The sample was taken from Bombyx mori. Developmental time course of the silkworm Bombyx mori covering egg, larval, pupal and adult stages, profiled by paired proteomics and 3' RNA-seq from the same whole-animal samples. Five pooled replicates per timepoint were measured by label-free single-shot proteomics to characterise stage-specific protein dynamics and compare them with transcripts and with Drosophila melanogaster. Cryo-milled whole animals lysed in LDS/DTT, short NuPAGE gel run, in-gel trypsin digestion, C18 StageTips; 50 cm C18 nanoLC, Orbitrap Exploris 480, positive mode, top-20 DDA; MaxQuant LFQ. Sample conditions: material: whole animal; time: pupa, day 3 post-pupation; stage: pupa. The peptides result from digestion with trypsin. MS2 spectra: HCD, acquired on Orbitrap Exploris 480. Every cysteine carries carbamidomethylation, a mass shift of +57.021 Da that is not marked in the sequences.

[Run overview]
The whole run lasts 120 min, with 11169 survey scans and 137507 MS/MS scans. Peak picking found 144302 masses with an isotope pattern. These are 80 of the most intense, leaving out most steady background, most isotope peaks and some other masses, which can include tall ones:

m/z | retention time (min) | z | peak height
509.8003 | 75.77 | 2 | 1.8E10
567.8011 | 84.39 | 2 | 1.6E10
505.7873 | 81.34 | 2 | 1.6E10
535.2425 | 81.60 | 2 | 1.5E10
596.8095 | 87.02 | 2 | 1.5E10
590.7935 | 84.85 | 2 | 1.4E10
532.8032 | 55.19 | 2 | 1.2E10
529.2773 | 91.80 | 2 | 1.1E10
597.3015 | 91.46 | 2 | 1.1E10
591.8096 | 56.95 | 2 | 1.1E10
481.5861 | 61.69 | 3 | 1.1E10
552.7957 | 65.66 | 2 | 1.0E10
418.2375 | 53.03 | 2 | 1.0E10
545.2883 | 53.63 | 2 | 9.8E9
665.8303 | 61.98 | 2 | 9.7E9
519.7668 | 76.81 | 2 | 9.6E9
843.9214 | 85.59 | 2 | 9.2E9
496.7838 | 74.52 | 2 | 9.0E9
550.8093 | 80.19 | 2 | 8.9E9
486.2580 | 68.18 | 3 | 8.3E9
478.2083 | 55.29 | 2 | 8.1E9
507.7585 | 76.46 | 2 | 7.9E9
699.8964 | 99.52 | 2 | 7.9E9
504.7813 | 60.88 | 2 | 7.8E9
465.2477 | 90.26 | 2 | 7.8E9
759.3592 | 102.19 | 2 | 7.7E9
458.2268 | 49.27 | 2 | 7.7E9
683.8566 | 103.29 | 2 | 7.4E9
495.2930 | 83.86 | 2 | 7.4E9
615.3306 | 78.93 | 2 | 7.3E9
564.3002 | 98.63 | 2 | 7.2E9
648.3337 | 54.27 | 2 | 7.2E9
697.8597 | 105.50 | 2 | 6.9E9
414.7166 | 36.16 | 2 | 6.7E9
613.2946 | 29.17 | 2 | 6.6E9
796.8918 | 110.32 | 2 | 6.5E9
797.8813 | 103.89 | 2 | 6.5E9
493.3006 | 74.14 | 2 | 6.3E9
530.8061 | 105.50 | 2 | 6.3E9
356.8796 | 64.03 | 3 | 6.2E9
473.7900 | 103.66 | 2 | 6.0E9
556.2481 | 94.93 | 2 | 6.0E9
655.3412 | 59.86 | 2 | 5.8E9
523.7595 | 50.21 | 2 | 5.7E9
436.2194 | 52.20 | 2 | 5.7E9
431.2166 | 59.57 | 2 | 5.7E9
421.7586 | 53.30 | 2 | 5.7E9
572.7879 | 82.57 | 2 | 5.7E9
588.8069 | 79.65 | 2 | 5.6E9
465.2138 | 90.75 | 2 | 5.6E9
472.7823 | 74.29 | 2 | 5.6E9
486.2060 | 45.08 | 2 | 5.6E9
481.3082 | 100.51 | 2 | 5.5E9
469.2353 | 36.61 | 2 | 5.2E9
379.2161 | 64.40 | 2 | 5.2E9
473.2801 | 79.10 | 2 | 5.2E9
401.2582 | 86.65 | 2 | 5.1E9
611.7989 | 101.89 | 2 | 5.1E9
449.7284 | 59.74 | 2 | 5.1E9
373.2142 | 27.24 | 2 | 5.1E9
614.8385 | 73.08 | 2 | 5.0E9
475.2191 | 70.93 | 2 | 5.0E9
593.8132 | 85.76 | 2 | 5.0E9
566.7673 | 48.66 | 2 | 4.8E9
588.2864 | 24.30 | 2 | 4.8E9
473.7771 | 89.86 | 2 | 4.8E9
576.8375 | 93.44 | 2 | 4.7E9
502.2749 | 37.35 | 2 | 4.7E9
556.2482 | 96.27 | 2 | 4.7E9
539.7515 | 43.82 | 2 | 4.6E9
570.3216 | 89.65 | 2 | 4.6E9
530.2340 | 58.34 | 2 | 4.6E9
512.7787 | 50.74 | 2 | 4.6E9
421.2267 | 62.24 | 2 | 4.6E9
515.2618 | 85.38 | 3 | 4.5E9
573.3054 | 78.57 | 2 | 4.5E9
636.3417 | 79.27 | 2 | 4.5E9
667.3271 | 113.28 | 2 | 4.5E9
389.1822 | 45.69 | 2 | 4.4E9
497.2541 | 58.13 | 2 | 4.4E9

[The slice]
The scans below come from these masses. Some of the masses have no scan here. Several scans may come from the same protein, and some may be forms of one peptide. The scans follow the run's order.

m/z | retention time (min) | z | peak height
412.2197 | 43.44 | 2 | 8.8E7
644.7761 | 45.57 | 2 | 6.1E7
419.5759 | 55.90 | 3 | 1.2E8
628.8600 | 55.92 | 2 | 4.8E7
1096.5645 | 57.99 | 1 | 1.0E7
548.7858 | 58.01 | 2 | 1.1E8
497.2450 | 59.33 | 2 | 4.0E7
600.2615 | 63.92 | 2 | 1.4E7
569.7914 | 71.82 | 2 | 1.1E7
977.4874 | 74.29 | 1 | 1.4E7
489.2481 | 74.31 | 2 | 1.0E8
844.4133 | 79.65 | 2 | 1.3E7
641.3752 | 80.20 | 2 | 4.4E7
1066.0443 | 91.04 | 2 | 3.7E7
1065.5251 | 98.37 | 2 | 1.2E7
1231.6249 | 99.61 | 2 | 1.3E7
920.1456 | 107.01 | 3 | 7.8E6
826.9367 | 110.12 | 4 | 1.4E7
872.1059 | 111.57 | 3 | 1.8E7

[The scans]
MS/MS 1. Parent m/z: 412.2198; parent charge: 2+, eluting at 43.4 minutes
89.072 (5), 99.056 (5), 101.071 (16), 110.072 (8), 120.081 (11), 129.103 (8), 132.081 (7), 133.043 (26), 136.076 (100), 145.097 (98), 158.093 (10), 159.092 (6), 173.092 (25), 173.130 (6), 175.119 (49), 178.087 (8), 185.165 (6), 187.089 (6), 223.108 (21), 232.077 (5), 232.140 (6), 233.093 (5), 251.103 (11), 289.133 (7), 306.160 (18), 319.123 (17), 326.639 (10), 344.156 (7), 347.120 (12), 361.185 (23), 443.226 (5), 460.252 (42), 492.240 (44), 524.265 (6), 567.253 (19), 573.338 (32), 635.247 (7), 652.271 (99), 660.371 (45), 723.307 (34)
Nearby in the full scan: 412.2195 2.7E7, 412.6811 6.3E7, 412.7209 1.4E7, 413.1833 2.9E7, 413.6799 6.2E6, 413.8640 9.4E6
Ion assignments: {"y1": 175.119, "y3": 361.185, "y4": 460.252, "y5": 573.338, "y6": 660.371, "b2": 251.103, "y1-NH3": 158.093, "y3-NH3": 344.156, "y4-NH3": 443.226, "b2-H2O": 233.093, "a2": 223.108, "imm(Y)": 136.076}
Best match: YSIVGER, 0.90

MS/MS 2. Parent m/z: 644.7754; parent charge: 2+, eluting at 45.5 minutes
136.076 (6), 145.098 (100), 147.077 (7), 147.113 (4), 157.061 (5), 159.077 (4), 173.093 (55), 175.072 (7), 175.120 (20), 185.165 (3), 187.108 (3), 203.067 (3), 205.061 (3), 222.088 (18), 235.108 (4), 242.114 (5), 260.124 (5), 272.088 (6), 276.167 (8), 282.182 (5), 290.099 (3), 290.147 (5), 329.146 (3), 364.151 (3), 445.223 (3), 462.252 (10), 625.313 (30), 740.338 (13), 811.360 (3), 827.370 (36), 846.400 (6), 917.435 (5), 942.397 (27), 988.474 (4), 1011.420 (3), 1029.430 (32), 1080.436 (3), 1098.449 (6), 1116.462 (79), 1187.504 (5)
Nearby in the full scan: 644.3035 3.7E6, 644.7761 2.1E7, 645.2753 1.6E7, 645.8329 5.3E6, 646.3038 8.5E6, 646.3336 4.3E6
Ion assignments: {"y1": 175.120, "y2": 276.167, "y3": 462.252, "y4": 625.313, "y5": 740.338, "y6": 827.370, "y7": 942.397, "y8": 1029.430, "y9": 1116.462, "y10": 1187.504, "b2": 173.093, "b3": 260.124, "y3-NH3": 445.223, "y8-H2O": 1011.420, "y9-H2O": 1098.449, "b3-H2O": 242.114, "b4-H2O": 329.146, "a2": 145.098, "SS-CO internal": 147.077, "SS-H2O internal": 157.061, "AS internal": 159.077, "SS internal": 175.072, "SD internal": 203.067, "SSD-H2O internal": 272.088, "SSD internal": 290.099, "imm(Y)": 136.076}
Best match: TASSDSDYWTR, 0.99

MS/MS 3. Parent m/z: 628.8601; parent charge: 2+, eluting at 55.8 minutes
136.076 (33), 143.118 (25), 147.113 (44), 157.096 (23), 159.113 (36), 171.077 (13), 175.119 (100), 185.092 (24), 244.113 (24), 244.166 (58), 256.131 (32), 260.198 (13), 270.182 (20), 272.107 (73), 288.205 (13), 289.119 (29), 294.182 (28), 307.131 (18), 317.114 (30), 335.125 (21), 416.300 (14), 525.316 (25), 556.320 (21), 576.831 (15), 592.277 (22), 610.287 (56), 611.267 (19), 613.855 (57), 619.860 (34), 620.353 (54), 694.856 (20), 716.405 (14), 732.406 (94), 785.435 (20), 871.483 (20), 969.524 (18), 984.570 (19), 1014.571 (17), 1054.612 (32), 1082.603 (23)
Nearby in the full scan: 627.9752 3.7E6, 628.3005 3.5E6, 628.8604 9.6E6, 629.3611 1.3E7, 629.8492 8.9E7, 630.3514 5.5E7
Ion assignments: {"y1": 175.119, "y2": 288.205, "y6": 732.406, "b2": 185.092, "b3": 256.131, "b5": 525.316, "b7": 785.435, "b9": 969.524, "b10": 1082.603, "y7-NH3": 871.483, "y8-NH3": 984.570, "y9-H2O": 1054.612, "y10-NH3^2+": 576.831, "a2": 157.096, "precursor-H2O^2+": 619.860, "precursor-NH3^2+": 620.353, "imm(Y)": 136.076}
Best match: SPALRPYPSLR, 0.99

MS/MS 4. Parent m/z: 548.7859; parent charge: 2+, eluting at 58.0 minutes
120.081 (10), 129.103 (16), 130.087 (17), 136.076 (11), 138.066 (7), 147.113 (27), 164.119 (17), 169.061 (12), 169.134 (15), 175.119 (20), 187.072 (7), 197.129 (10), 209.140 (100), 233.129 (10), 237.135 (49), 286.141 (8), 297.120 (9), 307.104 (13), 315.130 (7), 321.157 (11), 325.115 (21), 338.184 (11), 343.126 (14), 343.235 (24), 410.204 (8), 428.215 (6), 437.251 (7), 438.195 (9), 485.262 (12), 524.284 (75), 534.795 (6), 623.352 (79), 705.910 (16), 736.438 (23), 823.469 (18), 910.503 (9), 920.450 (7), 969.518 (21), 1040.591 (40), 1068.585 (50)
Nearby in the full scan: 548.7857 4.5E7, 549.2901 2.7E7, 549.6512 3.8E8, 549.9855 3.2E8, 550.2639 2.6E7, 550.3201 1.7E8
Ion assignments: {"y1": 175.119, "y2": 338.184, "y3": 437.251, "y4": 524.284, "y5": 623.352, "y6": 736.438, "y7": 823.469, "y8": 910.503, "b2": 187.072, "y2-NH3": 321.157, "b2-H2O": 169.061, "b4-H2O": 343.126, "imm(Y)": 136.076}
Best match: EGSSLVSVYR, 0.99

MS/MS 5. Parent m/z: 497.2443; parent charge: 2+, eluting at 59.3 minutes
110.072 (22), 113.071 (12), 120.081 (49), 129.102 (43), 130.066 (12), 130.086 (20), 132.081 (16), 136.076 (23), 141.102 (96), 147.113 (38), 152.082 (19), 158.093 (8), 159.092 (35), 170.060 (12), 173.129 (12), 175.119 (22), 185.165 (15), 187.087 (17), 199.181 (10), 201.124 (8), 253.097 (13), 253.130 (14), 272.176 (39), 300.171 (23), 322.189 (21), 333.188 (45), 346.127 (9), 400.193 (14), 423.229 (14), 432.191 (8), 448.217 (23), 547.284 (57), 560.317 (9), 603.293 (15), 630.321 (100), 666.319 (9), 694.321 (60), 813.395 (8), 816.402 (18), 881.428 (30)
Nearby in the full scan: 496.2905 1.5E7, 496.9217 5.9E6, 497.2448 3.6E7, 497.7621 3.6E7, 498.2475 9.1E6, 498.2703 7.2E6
Ion assignments: {"y1": 175.119, "y3": 333.188, "y4": 448.217, "y5": 547.284, "y6": 694.321, "b2": 300.171, "y1-NH3": 158.093, "y6-CH4SO": 630.321, "y7-CH4SO": 816.402, "y7-NH3^2+": 432.191, "a2": 272.176, "imm(W)": 159.092}
Best match: LWM(+15.99)VDTGR, 0.99

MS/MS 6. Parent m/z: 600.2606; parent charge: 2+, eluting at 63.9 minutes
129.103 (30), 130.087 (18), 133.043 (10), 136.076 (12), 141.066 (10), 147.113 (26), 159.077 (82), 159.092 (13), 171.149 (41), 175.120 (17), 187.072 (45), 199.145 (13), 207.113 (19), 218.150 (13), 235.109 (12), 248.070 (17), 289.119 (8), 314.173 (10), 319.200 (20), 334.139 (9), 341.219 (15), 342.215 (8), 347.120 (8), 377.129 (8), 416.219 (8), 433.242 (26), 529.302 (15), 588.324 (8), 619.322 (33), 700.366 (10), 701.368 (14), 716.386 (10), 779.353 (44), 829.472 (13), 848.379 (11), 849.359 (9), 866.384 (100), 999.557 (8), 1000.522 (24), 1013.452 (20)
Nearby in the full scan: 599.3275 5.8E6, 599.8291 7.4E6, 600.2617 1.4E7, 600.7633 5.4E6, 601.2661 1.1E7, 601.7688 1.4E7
Ion assignments: {"y1": 147.113, "y2": 218.150, "y3": 319.200, "y4": 433.242, "y5": 619.322, "y6": 779.353, "y7": 866.384, "y8": 1013.452, "b2": 187.072, "b3": 334.139, "y1-H2O": 129.103, "y1-NH3": 130.087, "y4-NH3": 416.219, "y7-H2O": 848.379, "y7-NH3": 849.359, "a2": 159.077, "FS-CO internal": 207.113, "FS internal": 235.109, "SC internal": 248.070, "CW internal": 347.120, "imm(C(cam))": 133.043, "imm(W)": 159.092}
Best match: DAFSCWNTAK, 0.99

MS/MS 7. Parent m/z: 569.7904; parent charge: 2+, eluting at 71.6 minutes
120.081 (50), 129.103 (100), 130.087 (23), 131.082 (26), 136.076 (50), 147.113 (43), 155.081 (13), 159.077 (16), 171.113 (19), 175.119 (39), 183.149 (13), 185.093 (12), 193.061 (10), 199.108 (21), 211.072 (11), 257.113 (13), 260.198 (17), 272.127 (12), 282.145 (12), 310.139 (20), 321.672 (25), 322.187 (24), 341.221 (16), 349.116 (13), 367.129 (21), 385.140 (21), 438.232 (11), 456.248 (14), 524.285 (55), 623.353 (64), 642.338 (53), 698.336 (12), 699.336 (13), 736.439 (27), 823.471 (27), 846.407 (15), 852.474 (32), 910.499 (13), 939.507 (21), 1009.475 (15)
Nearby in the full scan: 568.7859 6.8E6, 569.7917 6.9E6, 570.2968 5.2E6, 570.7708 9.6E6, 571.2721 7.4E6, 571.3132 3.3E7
Against scan 4, the neutral mass is about 42.01 Da heavier. Recurring here: scan 4's y1, y4, y5, y6, y7 and y8.
Ion assignments: {"y1": 175.119, "y4": 524.285, "y5": 623.353, "y6": 736.439, "y7": 823.471, "y8": 910.499, "b2-H2O": 211.072, "b4-H2O": 385.140, "imm(Y)": 136.076}
Best match: (+42.01)-EGSSLVSVYR, 0.75

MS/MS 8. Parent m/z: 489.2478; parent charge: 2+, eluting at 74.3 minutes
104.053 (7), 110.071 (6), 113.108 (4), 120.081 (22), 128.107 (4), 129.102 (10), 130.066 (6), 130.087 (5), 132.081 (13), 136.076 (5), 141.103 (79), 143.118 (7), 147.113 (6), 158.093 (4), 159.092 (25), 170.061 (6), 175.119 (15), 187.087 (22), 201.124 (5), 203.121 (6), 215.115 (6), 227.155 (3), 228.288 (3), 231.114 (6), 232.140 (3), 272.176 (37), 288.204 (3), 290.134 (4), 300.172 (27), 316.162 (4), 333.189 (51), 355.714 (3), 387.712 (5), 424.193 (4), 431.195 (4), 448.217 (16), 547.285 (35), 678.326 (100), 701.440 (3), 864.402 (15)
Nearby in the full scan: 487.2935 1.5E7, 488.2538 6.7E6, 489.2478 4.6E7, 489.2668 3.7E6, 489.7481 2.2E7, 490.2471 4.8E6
Compared with scan 5, the neutral mass is about 15.99 Da lighter. Shared peaks include that scan's b2, y1, y3, y4 and y5. Moved by the same mass: scan 5's y6 to 678.326.
Ion assignments: {"y1": 175.119, "y2": 232.140, "y3": 333.189, "y4": 448.217, "y5": 547.285, "y6": 678.326, "y7": 864.402, "b2": 300.172, "y1-NH3": 158.093, "y2-NH3": 215.115, "y3-NH3": 316.162, "y7-NH3^2+": 424.193, "a2": 272.176, "imm(M)": 104.053, "imm(W)": 159.092}
Best match: LWMVDTGR, 0.99

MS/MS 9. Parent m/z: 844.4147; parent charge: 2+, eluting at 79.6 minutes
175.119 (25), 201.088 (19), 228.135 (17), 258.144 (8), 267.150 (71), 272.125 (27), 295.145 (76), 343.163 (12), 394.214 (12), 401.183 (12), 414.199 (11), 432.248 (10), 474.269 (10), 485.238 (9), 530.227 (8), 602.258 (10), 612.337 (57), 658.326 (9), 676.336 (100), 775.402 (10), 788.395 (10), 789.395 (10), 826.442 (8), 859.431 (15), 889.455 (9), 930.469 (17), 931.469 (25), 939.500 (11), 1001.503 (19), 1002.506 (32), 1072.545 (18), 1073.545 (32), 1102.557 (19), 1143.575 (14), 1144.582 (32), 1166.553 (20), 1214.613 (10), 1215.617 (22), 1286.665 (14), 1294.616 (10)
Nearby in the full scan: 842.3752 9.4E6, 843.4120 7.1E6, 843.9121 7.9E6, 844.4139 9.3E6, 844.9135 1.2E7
Ion assignments: {"y4": 432.248, "y6": 676.336, "y7": 775.402, "y8": 889.455, "y10": 1166.553, "y11": 1294.616, "b2": 295.145, "b3": 394.214, "y2-H2O": 258.144, "y6-CH4SO": 612.337, "y6-H2O": 658.326, "y10-CH4SO": 1102.557, "a2": 267.150, "PM(+15.99)GVE internal": 530.227}
Best match: FFVQYNNVPM(+15.99)GVEK, 0.99

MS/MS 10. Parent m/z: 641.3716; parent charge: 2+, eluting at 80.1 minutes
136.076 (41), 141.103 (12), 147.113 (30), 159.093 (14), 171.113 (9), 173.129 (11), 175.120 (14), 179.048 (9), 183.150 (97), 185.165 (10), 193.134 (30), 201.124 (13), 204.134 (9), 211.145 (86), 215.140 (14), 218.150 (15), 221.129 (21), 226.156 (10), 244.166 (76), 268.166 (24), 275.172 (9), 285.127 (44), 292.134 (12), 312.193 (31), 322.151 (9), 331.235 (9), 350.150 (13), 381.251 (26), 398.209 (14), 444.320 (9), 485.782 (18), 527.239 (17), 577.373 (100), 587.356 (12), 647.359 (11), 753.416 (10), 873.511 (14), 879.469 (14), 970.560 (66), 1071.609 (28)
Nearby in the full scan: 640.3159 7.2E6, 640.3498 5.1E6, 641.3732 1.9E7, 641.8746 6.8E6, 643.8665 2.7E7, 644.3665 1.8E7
Ion assignments: {"y1": 147.113, "y2": 218.150, "y3": 331.235, "y4": 444.320, "y8": 873.511, "y9": 970.560, "y9^2+": 485.782, "y10": 1071.609, "b2": 211.145, "b3": 312.193, "y2-NH3": 201.124, "b2-H2O": 193.134, "a2": 183.150, "LT internal": 215.140}
Best match: PLTPSNVEILAK, 0.90

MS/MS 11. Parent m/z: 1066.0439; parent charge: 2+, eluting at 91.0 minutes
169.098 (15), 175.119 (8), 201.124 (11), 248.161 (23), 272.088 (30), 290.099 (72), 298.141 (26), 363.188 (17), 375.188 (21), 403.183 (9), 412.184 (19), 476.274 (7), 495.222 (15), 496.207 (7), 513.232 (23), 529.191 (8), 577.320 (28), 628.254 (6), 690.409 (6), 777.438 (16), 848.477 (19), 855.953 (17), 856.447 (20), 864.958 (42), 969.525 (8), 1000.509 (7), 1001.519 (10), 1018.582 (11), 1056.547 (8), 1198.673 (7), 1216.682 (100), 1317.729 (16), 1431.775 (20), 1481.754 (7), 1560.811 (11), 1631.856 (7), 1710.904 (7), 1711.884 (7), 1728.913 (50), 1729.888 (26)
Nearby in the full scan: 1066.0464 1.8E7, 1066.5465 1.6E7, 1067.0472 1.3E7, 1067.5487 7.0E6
Ion assignments: {"y2": 248.161, "y3": 363.188, "y4": 476.274, "y5": 577.320, "y6": 690.409, "y7": 777.438, "y8": 848.477, "y10": 1018.582, "y12": 1216.682, "y13": 1317.729, "y14": 1431.775, "y15": 1560.811, "y16": 1631.856, "y17": 1728.913, "y17^2+": 864.958, "b3": 290.099, "b4": 403.183, "y12-H2O": 1198.673, "y17-H2O": 1710.904, "y17-NH3": 1711.884, "y17-H2O^2+": 855.953, "y17-NH3^2+": 856.447, "b3-H2O": 272.088, "a4": 375.188, "PA internal": 169.098, "SI internal": 201.124, "PAE internal": 298.141, "PAEN internal": 412.184, "PAENT internal": 513.232}
Best match: SSDIPAENTPTGLASITIDTK, 0.99

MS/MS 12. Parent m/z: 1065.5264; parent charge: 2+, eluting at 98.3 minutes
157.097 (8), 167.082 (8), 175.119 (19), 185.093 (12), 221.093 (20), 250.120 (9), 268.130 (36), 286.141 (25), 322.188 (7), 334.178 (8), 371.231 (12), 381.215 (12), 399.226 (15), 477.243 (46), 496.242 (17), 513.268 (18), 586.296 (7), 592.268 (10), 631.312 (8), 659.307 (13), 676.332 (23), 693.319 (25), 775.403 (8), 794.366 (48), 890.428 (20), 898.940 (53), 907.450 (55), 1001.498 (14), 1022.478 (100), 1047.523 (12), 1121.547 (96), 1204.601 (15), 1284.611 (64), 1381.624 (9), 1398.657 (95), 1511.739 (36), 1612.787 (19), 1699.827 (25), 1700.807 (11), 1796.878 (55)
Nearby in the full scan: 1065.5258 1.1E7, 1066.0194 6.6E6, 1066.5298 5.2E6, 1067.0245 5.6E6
Ion assignments: {"y1": 175.119, "y4": 477.243, "y5": 592.268, "y6": 693.319, "y7": 794.366, "y8": 907.450, "y9": 1022.478, "y10": 1121.547, "y11": 1284.611, "y12": 1398.657, "y13": 1511.739, "y14": 1612.787, "y15": 1699.827, "y16": 1796.878, "y16^2+": 898.940, "b2": 221.093, "b3": 334.178, "y8-NH3": 890.428, "y12-NH3": 1381.624, "PS-CO internal": 157.097, "PS-H2O internal": 167.082, "PS internal": 185.093, "PST-H2O internal": 268.130, "PST internal": 286.141, "IPST internal": 399.226, "PSTLN internal": 513.268, "PSTLNY internal": 676.332}
Best match: YGIPSTLNYVDLTTDSNTR, 0.99

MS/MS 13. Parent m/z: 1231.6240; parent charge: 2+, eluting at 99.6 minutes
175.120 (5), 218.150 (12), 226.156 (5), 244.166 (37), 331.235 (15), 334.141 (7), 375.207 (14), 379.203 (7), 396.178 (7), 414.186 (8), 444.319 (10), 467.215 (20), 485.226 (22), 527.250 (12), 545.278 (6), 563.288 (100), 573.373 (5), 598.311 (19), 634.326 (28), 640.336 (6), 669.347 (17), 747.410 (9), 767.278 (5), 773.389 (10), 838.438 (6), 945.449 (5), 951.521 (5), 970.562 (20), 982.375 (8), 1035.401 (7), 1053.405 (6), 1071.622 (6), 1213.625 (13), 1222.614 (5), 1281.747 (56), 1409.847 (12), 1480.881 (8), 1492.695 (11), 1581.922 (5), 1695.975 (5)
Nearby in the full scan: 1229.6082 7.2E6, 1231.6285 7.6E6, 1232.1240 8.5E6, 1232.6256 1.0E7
Against scan 10, the neutral mass is about 1180.50 Da heavier. Shared peaks include that scan's y2, y3, y4 and y9. Moved by the same mass: scan 10's b3 to 1492.695 (b13 here).
Ion assignments: {"y2": 218.150, "y3": 331.235, "y4": 444.319, "y9": 970.562, "y12": 1281.747, "y13": 1409.847, "y14": 1480.881, "y15": 1581.922, "y16": 1695.975, "b3": 334.141, "b6": 767.278, "b8": 982.375, "b9": 1053.405, "b13": 1492.695, "b17^2+": 945.449, "b9-H2O": 1035.401, "precursor-H2O^2+": 1222.614, "PSNVE internal": 527.250, "PSNVEI internal": 640.336}
Best match: DAFSCWNTAKPLTPSNVEILAK, 0.99

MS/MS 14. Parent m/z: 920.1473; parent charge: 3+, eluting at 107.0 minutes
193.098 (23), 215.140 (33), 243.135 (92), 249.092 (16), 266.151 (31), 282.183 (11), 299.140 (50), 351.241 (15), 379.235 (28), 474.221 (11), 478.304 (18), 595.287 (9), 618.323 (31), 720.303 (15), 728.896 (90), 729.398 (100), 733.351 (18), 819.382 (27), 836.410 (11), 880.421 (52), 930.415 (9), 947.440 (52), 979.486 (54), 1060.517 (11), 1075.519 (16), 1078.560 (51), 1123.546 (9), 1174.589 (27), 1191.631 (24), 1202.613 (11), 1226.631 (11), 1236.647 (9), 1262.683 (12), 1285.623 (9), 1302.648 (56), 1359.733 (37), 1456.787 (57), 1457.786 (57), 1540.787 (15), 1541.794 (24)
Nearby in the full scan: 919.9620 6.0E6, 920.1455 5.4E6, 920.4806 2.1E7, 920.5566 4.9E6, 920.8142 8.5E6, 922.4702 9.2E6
Ion assignments: {"y5": 618.323, "y6": 733.351, "y7": 880.421, "y8": 979.486, "y9": 1078.560, "y10": 1191.631, "y11": 1262.683, "y12": 1359.733, "y13": 1456.787, "y13^2+": 728.896, "b2": 243.135, "b9": 1075.519, "b10": 1174.589, "b11": 1302.648, "b11-NH3": 1285.623, "b22-NH3^2+": 1226.631, "a2": 215.140, "PPA internal": 266.151, "PAI internal": 282.183, "PPAI internal": 379.235, "PPAIV internal": 478.304, "y13^2+ iso1": 729.398, "y13 iso1": 1457.786}
Best match: LEIPDNHQQVQPPAIVVFDLNTDR, 0.99

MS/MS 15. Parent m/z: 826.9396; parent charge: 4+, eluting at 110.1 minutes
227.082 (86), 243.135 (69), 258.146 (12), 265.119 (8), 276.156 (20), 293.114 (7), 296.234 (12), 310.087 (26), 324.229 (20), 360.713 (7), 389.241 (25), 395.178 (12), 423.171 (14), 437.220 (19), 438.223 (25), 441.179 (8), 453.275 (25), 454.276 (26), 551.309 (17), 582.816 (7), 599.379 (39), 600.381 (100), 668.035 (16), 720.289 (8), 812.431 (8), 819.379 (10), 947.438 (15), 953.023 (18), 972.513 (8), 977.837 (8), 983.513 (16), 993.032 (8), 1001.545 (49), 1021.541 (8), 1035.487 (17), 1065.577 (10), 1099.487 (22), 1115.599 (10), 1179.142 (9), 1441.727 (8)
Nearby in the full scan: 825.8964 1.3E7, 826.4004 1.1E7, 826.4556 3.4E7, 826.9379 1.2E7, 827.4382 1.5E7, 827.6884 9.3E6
Ion assignments: {"y5^2+": 360.713, "y13^2+": 812.431, "y16^2+": 953.023, "y17^2+": 1001.545, "y17^3+": 668.035, "y18^2+": 1065.577, "y20^2+": 1179.142, "y25^3+": 983.513, "b2": 243.135, "b4": 453.275, "y17-NH3^2+": 993.032}
Best match: LEIPDNHQQVQPPAIVVFDLNTDRELFR via the M+1 peak, 0.85

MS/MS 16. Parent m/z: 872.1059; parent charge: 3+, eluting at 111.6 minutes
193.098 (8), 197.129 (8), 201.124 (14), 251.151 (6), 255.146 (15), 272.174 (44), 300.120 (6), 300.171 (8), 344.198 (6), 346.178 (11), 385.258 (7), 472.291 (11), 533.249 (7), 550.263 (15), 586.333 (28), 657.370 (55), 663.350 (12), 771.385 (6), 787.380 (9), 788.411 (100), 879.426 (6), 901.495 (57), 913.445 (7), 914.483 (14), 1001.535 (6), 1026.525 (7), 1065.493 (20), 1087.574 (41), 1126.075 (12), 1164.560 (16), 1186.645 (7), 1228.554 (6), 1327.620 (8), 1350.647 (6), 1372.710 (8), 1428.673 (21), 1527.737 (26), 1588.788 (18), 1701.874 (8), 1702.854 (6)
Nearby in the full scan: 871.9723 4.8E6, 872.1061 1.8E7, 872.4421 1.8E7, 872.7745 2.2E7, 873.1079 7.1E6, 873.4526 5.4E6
Ion assignments: {"y2": 272.174, "y3": 385.258, "y4": 472.291, "y5": 586.333, "y6": 657.370, "y7": 788.411, "y8": 901.495, "y9": 1087.574, "y10": 1186.645, "y12": 1372.710, "y14": 1588.788, "y15": 1701.874, "y20^2+": 1126.075, "b2": 201.124, "b8": 913.445, "b9": 1026.525, "b13": 1428.673, "b14": 1527.737, "y2-NH3": 255.146, "y7-NH3": 771.385, "b3-H2O": 346.178, "LH internal": 251.151, "PSD internal": 300.120, "WL internal": 300.171, "PSDLH internal": 550.263, "PSDLHI internal": 663.350}
Best match: LSYPSDLHITDGEVWLMANSLPR, 0.99

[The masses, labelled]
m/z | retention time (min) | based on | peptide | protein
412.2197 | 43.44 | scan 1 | YSIVGER | Yellow-fa (Q2HZG5)
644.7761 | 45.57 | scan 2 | TASSDSDYWTR | Yellow-fa (Q2HZG5)
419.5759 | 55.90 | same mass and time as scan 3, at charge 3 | SPALRPYPSLR | Yellow-fa (Q2HZG5)
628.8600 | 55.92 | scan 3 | SPALRPYPSLR | Yellow-fa (Q2HZG5)
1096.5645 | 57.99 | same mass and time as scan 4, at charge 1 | EGSSLVSVYR | Yellow-fa (Q2HZG5)
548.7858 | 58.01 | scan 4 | EGSSLVSVYR | Yellow-fa (Q2HZG5)
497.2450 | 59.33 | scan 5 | LWM(+15.99)VDTGR | Yellow-fa (Q2HZG5)
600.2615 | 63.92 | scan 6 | DAFSCWNTAK | Yellow-fa (Q2HZG5)
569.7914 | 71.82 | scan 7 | (+42.01)-EGSSLVSVYR (uncertain) | Yellow-fa (Q2HZG5), if the peptide is right
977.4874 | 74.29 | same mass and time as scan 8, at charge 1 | LWMVDTGR | Yellow-fa (Q2HZG5)
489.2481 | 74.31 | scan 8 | LWMVDTGR | Yellow-fa (Q2HZG5)
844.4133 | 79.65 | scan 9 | FFVQYNNVPM(+15.99)GVEK | Yellow-fa (Q2HZG5)
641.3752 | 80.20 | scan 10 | PLTPSNVEILAK | Yellow-fa (Q2HZG5)
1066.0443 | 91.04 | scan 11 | SSDIPAENTPTGLASITIDTK | Yellow-fa (Q2HZG5)
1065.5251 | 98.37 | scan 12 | YGIPSTLNYVDLTTDSNTR | Yellow-fa (Q2HZG5)
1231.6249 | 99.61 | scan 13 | DAFSCWNTAKPLTPSNVEILAK | Yellow-fa (Q2HZG5)
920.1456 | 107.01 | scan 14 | LEIPDNHQQVQPPAIVVFDLNTDR | Yellow-fa (Q2HZG5)
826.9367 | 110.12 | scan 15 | LEIPDNHQQVQPPAIVVFDLNTDRELFR via the M+1 peak | Yellow-fa (Q2HZG5)
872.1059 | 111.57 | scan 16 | LSYPSDLHITDGEVWLMANSLPR | Yellow-fa (Q2HZG5)

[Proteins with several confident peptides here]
- Scans 1, 2, 3, 4, 5, 6, 8, 9, 10, 11, 12, 13, 14, 15 and 16: 14 peptides of Yellow-fa (693000, Q2HZG5). These scans cover residues 106-119, 133-172, 181-216, 221-241, 336-353, 379-400 and 405-427 of its 459 residues. Scan 7 may belong here too.